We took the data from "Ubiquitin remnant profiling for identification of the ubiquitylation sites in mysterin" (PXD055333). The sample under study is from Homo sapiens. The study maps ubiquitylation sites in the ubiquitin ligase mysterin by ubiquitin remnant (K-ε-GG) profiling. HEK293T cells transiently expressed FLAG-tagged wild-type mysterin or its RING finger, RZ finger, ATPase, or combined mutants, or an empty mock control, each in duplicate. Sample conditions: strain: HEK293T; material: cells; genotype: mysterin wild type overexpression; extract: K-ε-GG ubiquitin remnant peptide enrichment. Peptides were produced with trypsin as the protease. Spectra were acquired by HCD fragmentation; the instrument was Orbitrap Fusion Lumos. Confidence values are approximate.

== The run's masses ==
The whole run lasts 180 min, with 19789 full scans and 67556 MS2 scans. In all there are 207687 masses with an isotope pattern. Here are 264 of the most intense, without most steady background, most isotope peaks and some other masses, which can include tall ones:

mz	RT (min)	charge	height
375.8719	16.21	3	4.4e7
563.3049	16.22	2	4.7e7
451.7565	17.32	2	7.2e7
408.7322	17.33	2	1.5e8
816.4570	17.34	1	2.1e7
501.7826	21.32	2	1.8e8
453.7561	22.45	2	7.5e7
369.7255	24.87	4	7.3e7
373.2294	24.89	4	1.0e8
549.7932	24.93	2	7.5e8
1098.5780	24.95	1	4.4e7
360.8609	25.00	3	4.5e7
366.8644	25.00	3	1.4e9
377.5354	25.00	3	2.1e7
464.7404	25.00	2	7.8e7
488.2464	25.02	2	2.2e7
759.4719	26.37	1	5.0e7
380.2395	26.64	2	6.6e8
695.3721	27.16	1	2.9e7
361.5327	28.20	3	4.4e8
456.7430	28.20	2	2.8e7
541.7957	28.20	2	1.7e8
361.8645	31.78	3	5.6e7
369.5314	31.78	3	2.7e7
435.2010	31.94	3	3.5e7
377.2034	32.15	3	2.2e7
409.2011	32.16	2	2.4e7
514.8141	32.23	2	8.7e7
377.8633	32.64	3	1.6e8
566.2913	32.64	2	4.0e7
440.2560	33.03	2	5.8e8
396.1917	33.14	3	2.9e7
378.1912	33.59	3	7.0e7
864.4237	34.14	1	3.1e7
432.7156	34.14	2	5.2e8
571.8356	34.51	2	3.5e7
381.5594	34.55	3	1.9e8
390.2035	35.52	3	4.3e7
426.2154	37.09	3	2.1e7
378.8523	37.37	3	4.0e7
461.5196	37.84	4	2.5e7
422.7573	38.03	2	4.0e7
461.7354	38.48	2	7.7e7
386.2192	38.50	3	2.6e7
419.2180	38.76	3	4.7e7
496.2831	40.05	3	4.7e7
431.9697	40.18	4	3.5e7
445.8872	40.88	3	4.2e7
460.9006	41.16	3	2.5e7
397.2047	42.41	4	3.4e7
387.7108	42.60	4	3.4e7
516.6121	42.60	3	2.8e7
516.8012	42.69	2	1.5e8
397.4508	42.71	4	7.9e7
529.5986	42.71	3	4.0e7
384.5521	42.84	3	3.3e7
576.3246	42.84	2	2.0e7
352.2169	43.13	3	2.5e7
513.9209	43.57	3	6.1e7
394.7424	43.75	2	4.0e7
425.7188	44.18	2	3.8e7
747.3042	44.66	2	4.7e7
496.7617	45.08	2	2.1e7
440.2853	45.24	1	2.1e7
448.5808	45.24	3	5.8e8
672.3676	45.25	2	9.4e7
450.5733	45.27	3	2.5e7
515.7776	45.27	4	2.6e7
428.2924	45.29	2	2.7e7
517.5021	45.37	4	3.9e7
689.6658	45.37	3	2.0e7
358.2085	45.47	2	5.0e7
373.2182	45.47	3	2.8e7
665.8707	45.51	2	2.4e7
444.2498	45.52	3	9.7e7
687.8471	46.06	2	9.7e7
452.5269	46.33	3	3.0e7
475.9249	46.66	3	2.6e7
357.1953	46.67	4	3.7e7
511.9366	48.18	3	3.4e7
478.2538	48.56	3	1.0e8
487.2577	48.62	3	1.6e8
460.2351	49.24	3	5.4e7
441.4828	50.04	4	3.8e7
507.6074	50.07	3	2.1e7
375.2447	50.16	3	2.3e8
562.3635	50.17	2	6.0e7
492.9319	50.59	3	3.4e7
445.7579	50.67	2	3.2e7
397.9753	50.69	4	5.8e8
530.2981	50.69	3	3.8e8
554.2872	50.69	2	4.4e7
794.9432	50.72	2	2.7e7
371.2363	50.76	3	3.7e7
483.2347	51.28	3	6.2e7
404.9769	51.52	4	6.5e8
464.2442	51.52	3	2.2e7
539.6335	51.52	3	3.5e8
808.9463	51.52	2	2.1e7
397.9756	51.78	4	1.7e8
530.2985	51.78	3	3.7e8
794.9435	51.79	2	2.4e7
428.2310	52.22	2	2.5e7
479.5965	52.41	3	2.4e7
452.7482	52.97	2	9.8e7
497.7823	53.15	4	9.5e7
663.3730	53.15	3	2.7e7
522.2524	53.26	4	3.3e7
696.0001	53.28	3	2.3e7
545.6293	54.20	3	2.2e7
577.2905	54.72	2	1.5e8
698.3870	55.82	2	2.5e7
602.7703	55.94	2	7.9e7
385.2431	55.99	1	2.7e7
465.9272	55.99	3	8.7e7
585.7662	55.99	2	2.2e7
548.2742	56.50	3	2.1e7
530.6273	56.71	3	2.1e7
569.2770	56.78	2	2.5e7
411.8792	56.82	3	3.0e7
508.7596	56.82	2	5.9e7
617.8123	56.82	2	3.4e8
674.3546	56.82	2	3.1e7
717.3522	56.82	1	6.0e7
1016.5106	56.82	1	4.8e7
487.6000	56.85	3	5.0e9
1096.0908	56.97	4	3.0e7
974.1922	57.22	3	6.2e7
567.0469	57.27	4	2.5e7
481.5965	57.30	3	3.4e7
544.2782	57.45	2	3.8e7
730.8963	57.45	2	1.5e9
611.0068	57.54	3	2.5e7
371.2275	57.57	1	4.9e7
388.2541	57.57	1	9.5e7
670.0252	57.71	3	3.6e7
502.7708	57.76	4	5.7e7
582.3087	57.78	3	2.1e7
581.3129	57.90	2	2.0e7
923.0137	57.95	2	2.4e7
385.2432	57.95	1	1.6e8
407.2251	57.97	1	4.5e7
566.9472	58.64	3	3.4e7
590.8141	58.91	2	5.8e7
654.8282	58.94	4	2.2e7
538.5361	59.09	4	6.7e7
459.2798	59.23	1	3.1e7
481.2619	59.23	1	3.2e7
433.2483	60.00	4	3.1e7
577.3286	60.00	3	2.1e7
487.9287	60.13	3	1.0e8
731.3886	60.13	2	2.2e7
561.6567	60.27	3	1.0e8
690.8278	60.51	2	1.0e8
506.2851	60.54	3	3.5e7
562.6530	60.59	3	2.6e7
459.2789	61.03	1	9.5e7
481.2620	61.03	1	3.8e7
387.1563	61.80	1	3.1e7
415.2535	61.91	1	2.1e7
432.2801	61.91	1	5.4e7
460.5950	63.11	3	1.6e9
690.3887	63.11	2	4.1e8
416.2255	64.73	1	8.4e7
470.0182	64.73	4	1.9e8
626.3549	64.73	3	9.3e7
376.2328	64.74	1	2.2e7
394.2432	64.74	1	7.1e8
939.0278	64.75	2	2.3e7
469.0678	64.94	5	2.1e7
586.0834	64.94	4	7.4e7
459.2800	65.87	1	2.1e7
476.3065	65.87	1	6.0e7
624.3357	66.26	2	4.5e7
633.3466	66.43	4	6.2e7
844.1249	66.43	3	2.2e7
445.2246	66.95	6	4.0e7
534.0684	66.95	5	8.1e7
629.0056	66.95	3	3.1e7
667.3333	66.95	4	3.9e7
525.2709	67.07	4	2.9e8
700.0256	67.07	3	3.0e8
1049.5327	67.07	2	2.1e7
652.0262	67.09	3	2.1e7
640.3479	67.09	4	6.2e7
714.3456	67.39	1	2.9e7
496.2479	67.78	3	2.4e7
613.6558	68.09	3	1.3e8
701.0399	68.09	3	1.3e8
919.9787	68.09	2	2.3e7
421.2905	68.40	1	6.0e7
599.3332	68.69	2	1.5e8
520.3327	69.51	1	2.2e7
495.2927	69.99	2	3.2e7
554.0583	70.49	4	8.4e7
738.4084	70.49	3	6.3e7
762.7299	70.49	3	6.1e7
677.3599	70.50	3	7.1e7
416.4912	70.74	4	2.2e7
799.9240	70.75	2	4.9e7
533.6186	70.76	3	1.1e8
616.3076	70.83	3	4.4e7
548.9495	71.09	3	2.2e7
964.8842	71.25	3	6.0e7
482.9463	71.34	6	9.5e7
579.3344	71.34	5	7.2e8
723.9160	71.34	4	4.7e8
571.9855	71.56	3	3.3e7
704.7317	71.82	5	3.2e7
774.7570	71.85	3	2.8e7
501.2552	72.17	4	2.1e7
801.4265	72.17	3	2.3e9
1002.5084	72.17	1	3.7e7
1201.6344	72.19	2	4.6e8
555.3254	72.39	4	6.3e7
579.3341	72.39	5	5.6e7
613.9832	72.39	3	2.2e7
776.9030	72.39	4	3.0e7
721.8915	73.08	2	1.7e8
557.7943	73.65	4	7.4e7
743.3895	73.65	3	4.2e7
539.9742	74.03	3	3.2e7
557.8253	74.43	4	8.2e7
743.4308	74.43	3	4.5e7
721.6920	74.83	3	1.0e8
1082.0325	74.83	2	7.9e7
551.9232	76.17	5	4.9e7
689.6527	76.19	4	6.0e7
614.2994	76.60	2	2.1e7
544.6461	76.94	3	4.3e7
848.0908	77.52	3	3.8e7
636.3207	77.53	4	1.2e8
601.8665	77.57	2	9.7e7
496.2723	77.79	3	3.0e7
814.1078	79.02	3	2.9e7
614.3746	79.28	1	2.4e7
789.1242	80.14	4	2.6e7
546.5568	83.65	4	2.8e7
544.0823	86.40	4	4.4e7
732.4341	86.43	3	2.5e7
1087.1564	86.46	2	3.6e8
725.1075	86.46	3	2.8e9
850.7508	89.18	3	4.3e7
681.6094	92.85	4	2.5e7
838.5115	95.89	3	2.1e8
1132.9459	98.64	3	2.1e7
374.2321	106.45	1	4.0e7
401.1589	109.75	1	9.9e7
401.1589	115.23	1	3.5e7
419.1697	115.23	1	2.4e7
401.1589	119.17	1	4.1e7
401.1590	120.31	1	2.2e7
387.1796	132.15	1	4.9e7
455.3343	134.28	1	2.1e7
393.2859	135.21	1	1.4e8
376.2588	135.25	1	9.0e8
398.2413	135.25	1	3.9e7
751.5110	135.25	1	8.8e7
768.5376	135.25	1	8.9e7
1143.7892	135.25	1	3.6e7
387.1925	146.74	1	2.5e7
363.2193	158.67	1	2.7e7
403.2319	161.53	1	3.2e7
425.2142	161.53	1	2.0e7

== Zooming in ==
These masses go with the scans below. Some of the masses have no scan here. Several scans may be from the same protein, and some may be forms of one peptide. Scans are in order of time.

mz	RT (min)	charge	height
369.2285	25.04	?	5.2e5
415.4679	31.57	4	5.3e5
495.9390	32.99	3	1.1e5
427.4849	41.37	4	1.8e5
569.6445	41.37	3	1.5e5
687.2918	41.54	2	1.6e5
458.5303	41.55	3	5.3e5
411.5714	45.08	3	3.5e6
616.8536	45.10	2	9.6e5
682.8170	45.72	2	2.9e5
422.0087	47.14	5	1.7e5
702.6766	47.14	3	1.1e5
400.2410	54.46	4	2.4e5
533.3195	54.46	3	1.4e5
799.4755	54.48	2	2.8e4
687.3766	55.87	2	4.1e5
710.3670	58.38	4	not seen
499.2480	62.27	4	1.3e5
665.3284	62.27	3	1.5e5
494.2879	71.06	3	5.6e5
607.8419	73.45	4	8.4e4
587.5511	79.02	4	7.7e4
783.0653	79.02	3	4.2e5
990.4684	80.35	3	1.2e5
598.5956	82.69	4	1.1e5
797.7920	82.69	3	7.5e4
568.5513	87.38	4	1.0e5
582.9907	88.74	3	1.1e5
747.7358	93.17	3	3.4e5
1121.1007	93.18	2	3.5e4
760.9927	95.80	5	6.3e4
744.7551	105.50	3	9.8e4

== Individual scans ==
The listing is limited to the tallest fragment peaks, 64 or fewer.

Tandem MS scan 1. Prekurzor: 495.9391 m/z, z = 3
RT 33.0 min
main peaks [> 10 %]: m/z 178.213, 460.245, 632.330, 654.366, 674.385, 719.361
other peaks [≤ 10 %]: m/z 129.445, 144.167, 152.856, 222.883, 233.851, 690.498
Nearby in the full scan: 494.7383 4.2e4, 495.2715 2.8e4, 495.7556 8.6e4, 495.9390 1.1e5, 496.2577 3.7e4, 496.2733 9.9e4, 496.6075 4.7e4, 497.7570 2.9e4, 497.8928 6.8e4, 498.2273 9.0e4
Explained peaks:
ion	m/z
y4	460.245
y6	632.330
y7	719.361
b5	654.366
Peptide matches:
* K(gg)RPASLSTAPSEK (fairly high)
Protein: Centrosomal protein of 131 kDa (CEP131, Q9UPN4)

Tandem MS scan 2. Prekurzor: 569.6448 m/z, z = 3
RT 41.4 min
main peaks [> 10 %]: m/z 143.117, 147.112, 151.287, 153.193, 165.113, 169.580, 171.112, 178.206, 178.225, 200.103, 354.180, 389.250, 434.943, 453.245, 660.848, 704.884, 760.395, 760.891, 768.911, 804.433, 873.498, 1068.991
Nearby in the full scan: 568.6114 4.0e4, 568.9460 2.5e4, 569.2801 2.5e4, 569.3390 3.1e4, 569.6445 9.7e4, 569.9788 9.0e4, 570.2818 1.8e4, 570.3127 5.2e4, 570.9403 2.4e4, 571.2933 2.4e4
Explained peaks:
ion	m/z
y1	147.112
y2	389.250
y6	873.498
y11++	704.884
y12++	768.911
y13++	804.433
b2	171.112
y10-NH3++	660.848
y12-NH3++	760.395
a2	143.117
int(AQ)	200.103
y12-NH3++ isotope	760.891
Peptide matches:
* VAQAQAQHELEIK(gg)K (fairly high)
Protein: Centrosomal protein of 131 kDa (CEP131, Q9UPN4)

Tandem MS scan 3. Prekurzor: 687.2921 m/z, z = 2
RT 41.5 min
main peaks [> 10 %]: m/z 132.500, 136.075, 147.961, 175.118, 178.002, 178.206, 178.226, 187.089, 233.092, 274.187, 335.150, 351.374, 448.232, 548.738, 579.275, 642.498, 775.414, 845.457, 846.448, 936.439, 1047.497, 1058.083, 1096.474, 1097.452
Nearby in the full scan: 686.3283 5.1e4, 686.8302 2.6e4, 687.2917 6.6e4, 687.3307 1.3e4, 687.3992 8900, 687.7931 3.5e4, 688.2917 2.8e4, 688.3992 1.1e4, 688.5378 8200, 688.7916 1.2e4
Explained peaks:
ion	m/z
y1	175.118
y2	335.150
y3	448.232
y4	579.275
y6	936.439
y7	1096.474
y7++	548.738
imm. Y	136.075
Peptide matches:
* YNC(cam)DK(gg)MIC(cam)R (high)
Protein: Ubiquitin-ribosomal protein eL40 fusion protein (UBA52, P62987)

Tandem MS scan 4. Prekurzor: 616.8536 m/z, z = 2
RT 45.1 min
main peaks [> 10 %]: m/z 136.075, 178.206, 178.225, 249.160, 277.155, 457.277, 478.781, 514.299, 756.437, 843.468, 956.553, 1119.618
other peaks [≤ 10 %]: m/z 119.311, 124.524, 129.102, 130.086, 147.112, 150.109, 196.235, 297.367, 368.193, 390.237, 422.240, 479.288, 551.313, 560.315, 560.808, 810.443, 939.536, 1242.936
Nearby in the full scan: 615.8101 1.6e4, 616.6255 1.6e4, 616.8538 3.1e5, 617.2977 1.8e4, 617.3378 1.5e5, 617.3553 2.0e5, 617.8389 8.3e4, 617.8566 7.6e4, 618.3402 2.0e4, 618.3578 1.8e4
Explained peaks:
ion	m/z
y1	147.112
y4	457.277
y5	514.299
y6	756.437
y7	843.468
y7++	422.240
y8	956.553
y8++	478.781
y9	1119.618
y9++	560.315
b2	277.155
b3	390.237
y1-H2O	129.102
y1-NH3	130.086
a2	249.160
int(GPNV)	368.193
imm. Y	136.075
Peptide matches:
* IYLSK(gg)GPNVK (high)
Protein: TRPM8 channel-associated factor 1 (TCAF1, Q9Y4C2)

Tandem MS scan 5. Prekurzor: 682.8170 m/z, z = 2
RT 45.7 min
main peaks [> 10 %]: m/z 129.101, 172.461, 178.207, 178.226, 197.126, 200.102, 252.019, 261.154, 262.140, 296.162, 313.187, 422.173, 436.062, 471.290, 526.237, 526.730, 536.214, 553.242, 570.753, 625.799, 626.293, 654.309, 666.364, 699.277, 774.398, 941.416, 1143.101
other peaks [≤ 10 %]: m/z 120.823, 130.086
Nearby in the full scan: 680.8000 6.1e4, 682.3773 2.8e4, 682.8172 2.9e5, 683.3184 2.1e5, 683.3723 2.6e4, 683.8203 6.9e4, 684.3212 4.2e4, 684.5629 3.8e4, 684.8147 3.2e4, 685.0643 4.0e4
Explained peaks:
ion	m/z
y2	262.140
y3	422.173
y4	536.214
y5	699.277
y6	941.416
y8++	570.753
b3	296.162
b5	666.364
y1-H2O	129.101
y1-NH3	130.086
y7-H2O++	526.237
y7-NH3++	526.730
a2	197.126
int(AQ)	200.102
int(LAQ)	313.187
Peptide matches:
* (pyro)-QLAQK(gg)YNC(cam)DK (high)
Protein: Ubiquitin-ribosomal protein eL40 fusion protein (UBA52, P62987)

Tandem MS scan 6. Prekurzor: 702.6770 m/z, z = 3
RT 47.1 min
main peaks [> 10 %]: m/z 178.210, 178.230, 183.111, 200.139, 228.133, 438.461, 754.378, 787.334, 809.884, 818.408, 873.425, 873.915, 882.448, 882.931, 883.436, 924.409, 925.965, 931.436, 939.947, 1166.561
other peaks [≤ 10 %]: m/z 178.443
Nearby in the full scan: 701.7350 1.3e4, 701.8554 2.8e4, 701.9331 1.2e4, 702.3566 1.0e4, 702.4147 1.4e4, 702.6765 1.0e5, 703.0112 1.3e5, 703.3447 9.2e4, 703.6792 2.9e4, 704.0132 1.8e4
Explained peaks:
ion	m/z
y7	924.409
y8	1166.561
y11++	754.378
y12++	818.408
y13++	882.448
y14++	939.947
b2	228.133
y12-NH3++	809.884
y13-H2O++	873.425
y13-NH3++	873.915
y14-NH3++	931.436
a2	200.139
Peptide matches:
* NLDQQELVK(gg)HC(cam)VESHR (fairly high)
Protein: E3 ubiquitin-protein ligase RNF166 (RNF166, Q96A37)

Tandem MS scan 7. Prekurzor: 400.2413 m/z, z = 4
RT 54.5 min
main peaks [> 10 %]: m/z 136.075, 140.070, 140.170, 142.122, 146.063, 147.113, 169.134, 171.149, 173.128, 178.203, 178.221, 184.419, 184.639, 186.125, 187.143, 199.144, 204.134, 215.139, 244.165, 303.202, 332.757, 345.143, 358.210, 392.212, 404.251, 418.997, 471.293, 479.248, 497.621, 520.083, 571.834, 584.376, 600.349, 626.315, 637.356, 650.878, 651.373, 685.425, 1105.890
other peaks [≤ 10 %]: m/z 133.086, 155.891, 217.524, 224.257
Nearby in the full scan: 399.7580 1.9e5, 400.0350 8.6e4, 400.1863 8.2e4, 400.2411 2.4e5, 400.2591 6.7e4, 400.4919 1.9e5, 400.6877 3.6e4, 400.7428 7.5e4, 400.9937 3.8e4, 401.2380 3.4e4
Explained peaks:
ion	m/z
y1	147.113
y2	204.134
y3	303.202
y4	404.251
y9++	571.834
y10++	600.349
y11++	650.878
b2	199.144
y2-H2O	186.125
a2	171.149
y11++ isotope	651.373
Peptide matches:
* VVVTGHK(gg)VLFTVGK (high)
Protein: TRPM8 channel-associated factor 1 (TCAF1, Q9Y4C2)

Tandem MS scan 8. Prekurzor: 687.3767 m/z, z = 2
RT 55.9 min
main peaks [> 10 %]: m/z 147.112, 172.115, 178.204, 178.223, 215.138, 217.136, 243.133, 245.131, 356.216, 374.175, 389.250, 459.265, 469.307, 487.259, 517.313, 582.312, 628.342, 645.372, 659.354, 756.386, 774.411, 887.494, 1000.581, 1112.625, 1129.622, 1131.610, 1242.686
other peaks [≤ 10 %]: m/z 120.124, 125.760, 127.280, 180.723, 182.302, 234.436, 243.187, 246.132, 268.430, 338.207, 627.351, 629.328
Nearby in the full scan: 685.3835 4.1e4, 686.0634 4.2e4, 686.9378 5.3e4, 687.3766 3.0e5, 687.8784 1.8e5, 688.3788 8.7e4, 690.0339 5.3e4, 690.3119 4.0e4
Explained peaks:
ion	m/z
y1	147.112
y2	389.250
y3	517.313
y4	645.372
y5	774.411
y6	887.494
y7	1000.581
y8	1129.622
b2	245.131
b3	374.175
b4	487.259
y4-NH3	628.342
a2	217.136
a4	459.265
int(LE-CO)	215.138
int(LE)	243.133
int(LEI-H2O)	338.207
int(LEI)	356.216
Peptide matches:
* MLEILEQQK(gg)K (fairly high)
Protein: Uridine 5'-monophosphate synthase (UMPS, P11172)

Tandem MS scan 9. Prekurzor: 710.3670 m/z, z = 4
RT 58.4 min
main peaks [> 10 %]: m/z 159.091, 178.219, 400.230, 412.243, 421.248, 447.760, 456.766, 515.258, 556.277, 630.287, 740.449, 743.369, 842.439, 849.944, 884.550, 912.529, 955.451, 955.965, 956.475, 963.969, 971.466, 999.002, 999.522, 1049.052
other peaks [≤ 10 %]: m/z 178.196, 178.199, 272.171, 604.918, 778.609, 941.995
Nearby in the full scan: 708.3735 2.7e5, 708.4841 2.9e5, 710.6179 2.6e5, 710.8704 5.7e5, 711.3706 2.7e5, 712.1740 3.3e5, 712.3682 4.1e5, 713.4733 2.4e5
Explained peaks:
ion	m/z
y2	272.171
y3	400.230
y4	515.258
y5	630.287
y6	743.369
y7	842.439
y8	956.475
y16++	963.969
b7	740.449
b8++	421.248
b9	912.529
b9++	456.766
b17++	941.995
b18++	999.002
y16-NH3++	955.451
b8-H2O++	412.243
b9-H2O++	447.760
int(PSEK(gg))	556.277
imm. W	159.091
Peptide matches:
* KRPASLSTAPSEK(gg)GATWNVLDDQPR (fairly high)
Protein: Centrosomal protein of 131 kDa (CEP131, Q9UPN4)

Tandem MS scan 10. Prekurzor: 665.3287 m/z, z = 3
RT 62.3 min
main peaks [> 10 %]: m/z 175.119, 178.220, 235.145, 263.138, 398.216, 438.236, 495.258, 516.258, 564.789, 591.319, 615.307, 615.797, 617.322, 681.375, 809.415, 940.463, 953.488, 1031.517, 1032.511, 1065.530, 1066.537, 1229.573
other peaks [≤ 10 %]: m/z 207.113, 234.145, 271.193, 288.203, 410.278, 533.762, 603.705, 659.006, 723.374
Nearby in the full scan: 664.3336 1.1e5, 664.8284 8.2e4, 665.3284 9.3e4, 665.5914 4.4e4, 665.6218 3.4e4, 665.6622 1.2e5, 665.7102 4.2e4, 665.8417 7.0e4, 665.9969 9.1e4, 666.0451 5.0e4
Explained peaks:
ion	m/z
y2	234.145
y4	438.236
y6	809.415
y7	940.463
b3	398.216
b6	723.374
b8	953.488
Peptide matches:
* FLHPEVTETMEK(gg)GFSK (fairly high)
Protein: Ubiquitin-like protein 4A (UBL4A, P11441)

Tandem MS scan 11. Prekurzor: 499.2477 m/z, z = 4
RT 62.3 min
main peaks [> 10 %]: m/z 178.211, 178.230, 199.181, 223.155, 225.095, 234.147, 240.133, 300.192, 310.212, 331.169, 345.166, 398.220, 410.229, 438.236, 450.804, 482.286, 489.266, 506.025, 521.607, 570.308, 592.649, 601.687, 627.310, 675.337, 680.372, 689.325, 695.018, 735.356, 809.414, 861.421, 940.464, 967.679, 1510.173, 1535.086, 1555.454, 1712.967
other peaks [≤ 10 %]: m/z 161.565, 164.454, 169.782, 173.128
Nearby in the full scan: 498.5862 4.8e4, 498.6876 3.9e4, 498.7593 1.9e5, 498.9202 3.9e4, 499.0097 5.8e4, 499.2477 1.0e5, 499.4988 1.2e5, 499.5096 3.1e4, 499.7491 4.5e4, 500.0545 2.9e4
Same neutral mass as scan 10, at another charge and at about the same time. The peaks in common include that scan's b3, y2, y4, y6 and y7.
Explained peaks:
ion	m/z
y2	234.147
y4	438.236
y5	680.372
y6	809.414
y7	940.464
b3	398.220
Peptide matches:
* FLHPEVTETMEK(gg)GFSK (fairly high)
Protein: Ubiquitin-like protein 4A (UBL4A, P11441)

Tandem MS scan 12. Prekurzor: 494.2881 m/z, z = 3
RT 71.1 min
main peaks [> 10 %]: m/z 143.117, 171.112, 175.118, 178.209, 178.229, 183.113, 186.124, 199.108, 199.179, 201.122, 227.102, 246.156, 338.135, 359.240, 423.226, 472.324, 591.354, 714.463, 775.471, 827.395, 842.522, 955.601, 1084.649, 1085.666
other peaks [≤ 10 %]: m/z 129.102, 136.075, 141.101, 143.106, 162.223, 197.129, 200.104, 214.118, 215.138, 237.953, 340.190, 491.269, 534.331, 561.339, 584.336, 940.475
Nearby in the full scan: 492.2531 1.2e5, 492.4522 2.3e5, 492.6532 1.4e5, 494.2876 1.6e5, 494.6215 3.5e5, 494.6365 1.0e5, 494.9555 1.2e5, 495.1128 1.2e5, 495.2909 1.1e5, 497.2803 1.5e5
Explained peaks:
ion	m/z
y1	175.118
y2	246.156
y3	359.240
y4	472.324
y5	714.463
y6	842.522
y7	955.601
y8	1084.649
y9++	591.354
b2	171.112
a2	143.117
int(EP-CO)	199.108
int(EP)	227.102
int(LEP)	340.190
Peptide matches:
* GLEPEIQK(gg)LIAR (high)
Protein: Centrosomal protein of 131 kDa (CEP131, Q9UPN4)

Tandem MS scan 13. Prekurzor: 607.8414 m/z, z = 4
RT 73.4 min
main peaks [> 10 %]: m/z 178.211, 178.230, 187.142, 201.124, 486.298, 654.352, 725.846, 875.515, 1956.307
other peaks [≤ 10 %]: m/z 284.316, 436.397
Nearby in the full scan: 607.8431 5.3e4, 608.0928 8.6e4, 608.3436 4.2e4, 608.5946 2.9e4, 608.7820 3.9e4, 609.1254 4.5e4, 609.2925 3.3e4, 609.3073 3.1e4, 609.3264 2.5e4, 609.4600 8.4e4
Explained peaks:
ion	m/z
y4	486.298
y15++	875.515
b2	201.124
Peptide matches:
* LSDYSIGPNSK(gg)LNLVVKPLEK (low)
* LSDYSIGPNSKLNLVVK(gg)PLEK (very low)
The doubt is over which residue is modified.
Protein: Ubiquitin-like protein 4A (UBL4A, P11441), if the peptide is right

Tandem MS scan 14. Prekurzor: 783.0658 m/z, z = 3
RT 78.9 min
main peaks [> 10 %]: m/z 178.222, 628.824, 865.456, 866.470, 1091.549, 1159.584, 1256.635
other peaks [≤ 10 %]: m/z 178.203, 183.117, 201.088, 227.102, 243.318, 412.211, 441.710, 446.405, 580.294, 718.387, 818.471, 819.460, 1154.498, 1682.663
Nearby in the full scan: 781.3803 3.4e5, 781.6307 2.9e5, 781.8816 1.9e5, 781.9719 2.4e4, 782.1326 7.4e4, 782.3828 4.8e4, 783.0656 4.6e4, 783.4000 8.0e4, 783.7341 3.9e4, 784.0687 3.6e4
Explained peaks:
ion	m/z
y11	1159.584
y11++	580.294
y12	1256.635
y12++	628.824
b6	718.387
b7	865.456
b9	1091.549
int(EA)	201.088
int(PE)	227.102
Peptide matches:
* FGK(gg)LSAFPEPPEDGTLLSEAK (fairly high)
Protein: Centrosomal protein of 131 kDa (CEP131, Q9UPN4)

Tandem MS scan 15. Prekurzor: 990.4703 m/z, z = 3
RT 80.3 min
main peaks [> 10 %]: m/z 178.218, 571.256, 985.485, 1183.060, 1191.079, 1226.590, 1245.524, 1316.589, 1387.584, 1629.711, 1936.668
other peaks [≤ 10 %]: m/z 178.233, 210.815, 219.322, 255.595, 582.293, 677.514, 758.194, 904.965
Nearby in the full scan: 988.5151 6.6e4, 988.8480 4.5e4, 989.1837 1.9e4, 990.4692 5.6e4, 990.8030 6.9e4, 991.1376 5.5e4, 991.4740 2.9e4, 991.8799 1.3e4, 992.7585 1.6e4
Explained peaks:
ion	m/z
y6	582.293
y12	1245.524
y14	1387.584
y15	1629.711
y18++	985.485
y22++	1191.079
y23++	1226.590
b6-H2O	571.256
b17-NH3++	904.965
Peptide matches:
* SSNQTAPSLNNIIK(gg)AATC(cam)EGSESSGFGK (fairly high)
Protein: Centrosomal protein of 131 kDa (CEP131, Q9UPN4)

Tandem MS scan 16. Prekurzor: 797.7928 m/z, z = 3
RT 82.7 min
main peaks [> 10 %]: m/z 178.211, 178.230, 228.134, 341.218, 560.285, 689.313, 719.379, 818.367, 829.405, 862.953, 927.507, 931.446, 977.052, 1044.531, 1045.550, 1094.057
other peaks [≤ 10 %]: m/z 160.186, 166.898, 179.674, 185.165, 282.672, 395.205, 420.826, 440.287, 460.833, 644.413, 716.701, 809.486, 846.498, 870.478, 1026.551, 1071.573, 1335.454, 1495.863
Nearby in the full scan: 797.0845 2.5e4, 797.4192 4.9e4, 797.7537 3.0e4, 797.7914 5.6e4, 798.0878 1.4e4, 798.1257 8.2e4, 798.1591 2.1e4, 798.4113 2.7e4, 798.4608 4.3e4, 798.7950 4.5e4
Explained peaks:
ion	m/z
y5	560.285
y6	689.313
y7	818.367
y8	931.446
y9	1044.531
y14++	862.953
b2	228.134
b3	341.218
b4	440.287
Peptide matches:
* LNLVVKPLEK(gg)VLLEEGEAQR (fairly high)
Protein: Ubiquitin-like protein 4A (UBL4A, P11441)

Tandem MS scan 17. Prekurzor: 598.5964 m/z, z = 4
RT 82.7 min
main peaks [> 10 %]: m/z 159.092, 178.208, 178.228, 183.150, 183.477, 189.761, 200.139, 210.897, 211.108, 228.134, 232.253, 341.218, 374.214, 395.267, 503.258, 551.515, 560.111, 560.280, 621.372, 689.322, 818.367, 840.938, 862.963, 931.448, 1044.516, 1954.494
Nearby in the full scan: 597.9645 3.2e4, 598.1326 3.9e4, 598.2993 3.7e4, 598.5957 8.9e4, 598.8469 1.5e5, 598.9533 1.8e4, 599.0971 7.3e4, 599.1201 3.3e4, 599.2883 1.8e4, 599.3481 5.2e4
Same neutral mass as scan 16, at another charge and at about the same time. The peaks in common include that scan's b2, b3, y5, y6, y7, y8 and y14++.
Explained peaks:
ion	m/z
y3	374.214
y4	503.258
y5	560.280
y6	689.322
y7	818.367
y8	931.448
y14++	862.963
b2	228.134
b3	341.218
b2-NH3	211.108
a2	200.139
Peptide matches:
* LNLVVKPLEK(gg)VLLEEGEAQR (fairly high)
* LNLVVK(gg)PLEKVLLEEGEAQR (very low)
The doubt is over which residue is modified.
Protein: Ubiquitin-like protein 4A (UBL4A, P11441)

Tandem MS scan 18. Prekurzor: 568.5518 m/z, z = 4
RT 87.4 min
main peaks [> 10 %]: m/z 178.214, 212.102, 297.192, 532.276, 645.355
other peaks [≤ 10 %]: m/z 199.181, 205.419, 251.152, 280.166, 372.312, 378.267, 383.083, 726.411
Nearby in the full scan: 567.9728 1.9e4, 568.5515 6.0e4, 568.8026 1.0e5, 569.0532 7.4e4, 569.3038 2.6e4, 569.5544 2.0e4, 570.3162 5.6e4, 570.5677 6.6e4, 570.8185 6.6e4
Explained peaks:
ion	m/z
y4	532.276
y5	645.355
b2	251.152
Peptide matches:
* LHSVC(cam)TLSK(gg)MLEILEQQK (low)
Protein: Uridine 5'-monophosphate synthase (UMPS, P11172), if the peptide is right

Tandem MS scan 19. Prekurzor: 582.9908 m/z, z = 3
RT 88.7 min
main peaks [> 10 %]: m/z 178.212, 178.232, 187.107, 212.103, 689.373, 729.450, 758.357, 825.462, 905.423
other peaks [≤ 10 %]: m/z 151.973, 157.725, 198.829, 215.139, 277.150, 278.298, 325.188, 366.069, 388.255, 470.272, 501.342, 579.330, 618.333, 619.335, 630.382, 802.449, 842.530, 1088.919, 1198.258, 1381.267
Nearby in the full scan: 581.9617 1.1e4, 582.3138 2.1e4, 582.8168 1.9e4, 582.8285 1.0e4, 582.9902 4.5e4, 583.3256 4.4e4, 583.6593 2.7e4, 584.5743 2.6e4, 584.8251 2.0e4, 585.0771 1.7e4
Explained peaks:
ion	m/z
y4	388.255
y5	501.342
y6	630.382
y7	729.450
y8	842.530
b3	470.272
b5	758.357
b6	905.423
Peptide matches:
* K(gg)NIC(cam)QFLVEIGLAK (high)
Protein: Eukaryotic translation initiation factor 1 (EIF1, P41567)

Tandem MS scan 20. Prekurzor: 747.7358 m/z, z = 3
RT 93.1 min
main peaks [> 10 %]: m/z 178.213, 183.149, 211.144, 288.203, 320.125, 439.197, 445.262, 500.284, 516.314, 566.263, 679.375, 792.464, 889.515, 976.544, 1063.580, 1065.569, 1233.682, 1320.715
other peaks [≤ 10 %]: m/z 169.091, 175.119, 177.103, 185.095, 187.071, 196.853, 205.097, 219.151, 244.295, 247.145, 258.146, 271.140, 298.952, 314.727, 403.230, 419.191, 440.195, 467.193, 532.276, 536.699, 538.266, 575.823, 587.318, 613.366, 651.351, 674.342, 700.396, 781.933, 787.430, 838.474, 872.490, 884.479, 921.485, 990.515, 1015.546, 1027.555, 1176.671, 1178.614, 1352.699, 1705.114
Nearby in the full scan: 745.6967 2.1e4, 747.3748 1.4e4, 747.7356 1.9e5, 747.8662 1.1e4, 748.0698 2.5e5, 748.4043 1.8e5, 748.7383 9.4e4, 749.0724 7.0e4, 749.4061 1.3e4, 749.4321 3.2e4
Explained peaks:
ion	m/z
y1	175.119
y2	288.203
y3	403.230
y4	516.314
y5	679.375
y6	792.464
y7	889.515
y7++	445.262
y8	976.544
y9	1063.580
y10	1176.671
y11	1233.682
y12	1320.715
y13++	781.933
y14++	838.474
b2	205.097
b3	320.125
b4	467.193
b5	566.263
b7	921.485
b10	1178.614
b12	1352.699
y7-NH3	872.490
b8-H2O	990.515
a2	177.103
a4	439.197
a5	538.266
int(PI-CO)	183.149
int(PI)	211.144
int(FV-CO)	219.151
int(FV)	247.145
int(SGL)	258.146
int(GDFV)	419.191
int(LK(gg)SG)	500.284
Peptide matches:
* FGDFVLK(gg)SGLSSPIYIDLR (high)
Protein: Uridine 5'-monophosphate synthase (UMPS, P11172)

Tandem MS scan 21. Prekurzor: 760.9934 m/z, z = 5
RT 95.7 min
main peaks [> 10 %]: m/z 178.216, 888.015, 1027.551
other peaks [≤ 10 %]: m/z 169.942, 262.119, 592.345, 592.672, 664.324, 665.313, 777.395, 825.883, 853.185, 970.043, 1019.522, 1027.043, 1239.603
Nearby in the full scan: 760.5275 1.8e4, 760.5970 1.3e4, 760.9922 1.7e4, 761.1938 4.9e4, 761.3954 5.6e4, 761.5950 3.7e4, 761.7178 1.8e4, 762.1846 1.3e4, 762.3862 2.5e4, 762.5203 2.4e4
Explained peaks:
ion	m/z
y15++	888.015
y15+++	592.345
y17++	1027.043
b2	262.119
y17++ isotope	1027.551
Peptide matches:
* FNIDGNNERPSPPPNVDYPLDGEK(gg)ILHILGSIR (low)
Protein: Actin-related protein 10 (ACTR10, Q9NZ32), if the peptide is right

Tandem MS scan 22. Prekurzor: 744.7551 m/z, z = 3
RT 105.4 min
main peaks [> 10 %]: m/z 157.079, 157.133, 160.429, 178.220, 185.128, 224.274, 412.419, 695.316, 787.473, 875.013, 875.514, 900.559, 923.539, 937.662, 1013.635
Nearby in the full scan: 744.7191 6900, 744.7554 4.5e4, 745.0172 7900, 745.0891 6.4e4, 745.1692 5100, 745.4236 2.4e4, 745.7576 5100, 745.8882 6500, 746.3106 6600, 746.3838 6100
Explained peaks:
ion	m/z
y6	787.473
y7	900.559
y8	1013.635
y14++	875.013
y15++	923.539
b2	185.128
a2	157.133
y14++ isotope	875.514
Peptide matches:
* LADSPPPQVWQLISK(gg)VLAR (fairly high)
Protein: Ubiquitin-like protein 4A (UBL4A, P11441)

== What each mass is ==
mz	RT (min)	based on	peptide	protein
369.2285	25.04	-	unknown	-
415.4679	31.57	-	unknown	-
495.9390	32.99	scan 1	K(gg)RPASLSTAPSEK	CEP131
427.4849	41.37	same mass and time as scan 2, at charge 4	VAQAQAQHELEIK(gg)K	CEP131
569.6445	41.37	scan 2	VAQAQAQHELEIK(gg)K	CEP131
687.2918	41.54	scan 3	YNC(cam)DK(gg)MIC(cam)R	UBA52
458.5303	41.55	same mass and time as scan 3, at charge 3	YNC(cam)DK(gg)MIC(cam)R	UBA52
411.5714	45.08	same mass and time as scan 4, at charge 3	IYLSK(gg)GPNVK	TCAF1
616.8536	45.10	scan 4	IYLSK(gg)GPNVK	TCAF1
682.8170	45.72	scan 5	(pyro)-QLAQK(gg)YNC(cam)DK	UBA52
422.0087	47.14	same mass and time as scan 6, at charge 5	NLDQQELVK(gg)HC(cam)VESHR	RNF166
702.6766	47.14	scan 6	NLDQQELVK(gg)HC(cam)VESHR	RNF166
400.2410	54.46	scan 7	VVVTGHK(gg)VLFTVGK	TCAF1
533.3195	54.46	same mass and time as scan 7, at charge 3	VVVTGHK(gg)VLFTVGK	TCAF1
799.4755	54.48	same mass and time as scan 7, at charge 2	VVVTGHK(gg)VLFTVGK	TCAF1
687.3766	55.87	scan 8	MLEILEQQK(gg)K	UMPS
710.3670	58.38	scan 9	KRPASLSTAPSEK(gg)GATWNVLDDQPR	CEP131
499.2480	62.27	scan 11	FLHPEVTETMEK(gg)GFSK	UBL4A
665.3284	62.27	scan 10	FLHPEVTETMEK(gg)GFSK	UBL4A
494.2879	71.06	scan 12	GLEPEIQK(gg)LIAR	CEP131
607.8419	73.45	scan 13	LSDYSIGPNSK(gg)LNLVVKPLEK (only a guess)	UBL4A, if the peptide is right
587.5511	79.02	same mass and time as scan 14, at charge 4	FGK(gg)LSAFPEPPEDGTLLSEAK	CEP131
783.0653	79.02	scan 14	FGK(gg)LSAFPEPPEDGTLLSEAK	CEP131
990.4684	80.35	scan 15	SSNQTAPSLNNIIK(gg)AATC(cam)EGSESSGFGK	CEP131
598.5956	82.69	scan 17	LNLVVKPLEK(gg)VLLEEGEAQR (site uncertain)	UBL4A
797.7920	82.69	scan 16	LNLVVKPLEK(gg)VLLEEGEAQR	UBL4A
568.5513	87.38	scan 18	LHSVC(cam)TLSK(gg)MLEILEQQK (uncertain)	UMPS, if the peptide is right
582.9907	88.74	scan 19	K(gg)NIC(cam)QFLVEIGLAK	EIF1
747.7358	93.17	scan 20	FGDFVLK(gg)SGLSSPIYIDLR	UMPS
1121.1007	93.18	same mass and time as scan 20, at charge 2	FGDFVLK(gg)SGLSSPIYIDLR	UMPS
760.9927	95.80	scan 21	FNIDGNNERPSPPPNVDYPLDGEK(gg)ILHILGSIR (uncertain)	ACTR10, if the peptide is right
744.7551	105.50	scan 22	LADSPPPQVWQLISK(gg)VLAR	UBL4A

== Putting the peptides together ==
- Scans 1, 2, 9, 12, 14 and 15: 6 peptides of Centrosomal protein of 131 kDa (CEP131, Q9UPN4). These scans cover residues 110-134, 201-228, 508-528, 666-679 and 710-721 of its 1083 residues.
- Scans 3 and 5: 2 peptides of Ubiquitin-ribosomal protein eL40 fusion protein (UBA52, P62987). These scans cover residues 84-97 of its 128 residues.
- Scans 4 and 7: 2 peptides of TRPM8 channel-associated factor 1 (TCAF1, Q9Y4C2). These scans cover residues 268-281 and 813-822 of its 921 residues.
- Scans 8 and 20: 2 peptides of Uridine 5'-monophosphate synthase (UMPS, P11172). These scans cover residues 23-41 and 179-188 of its 480 residues. Scan 18 may belong here too.
- Scans 10, 11, 16, 17 and 22: 3 peptides of Ubiquitin-like protein 4A (UBL4A, P11441). These scans cover residues 67-105 and 142-157 of its 157 residues. Scan 13 may belong here too.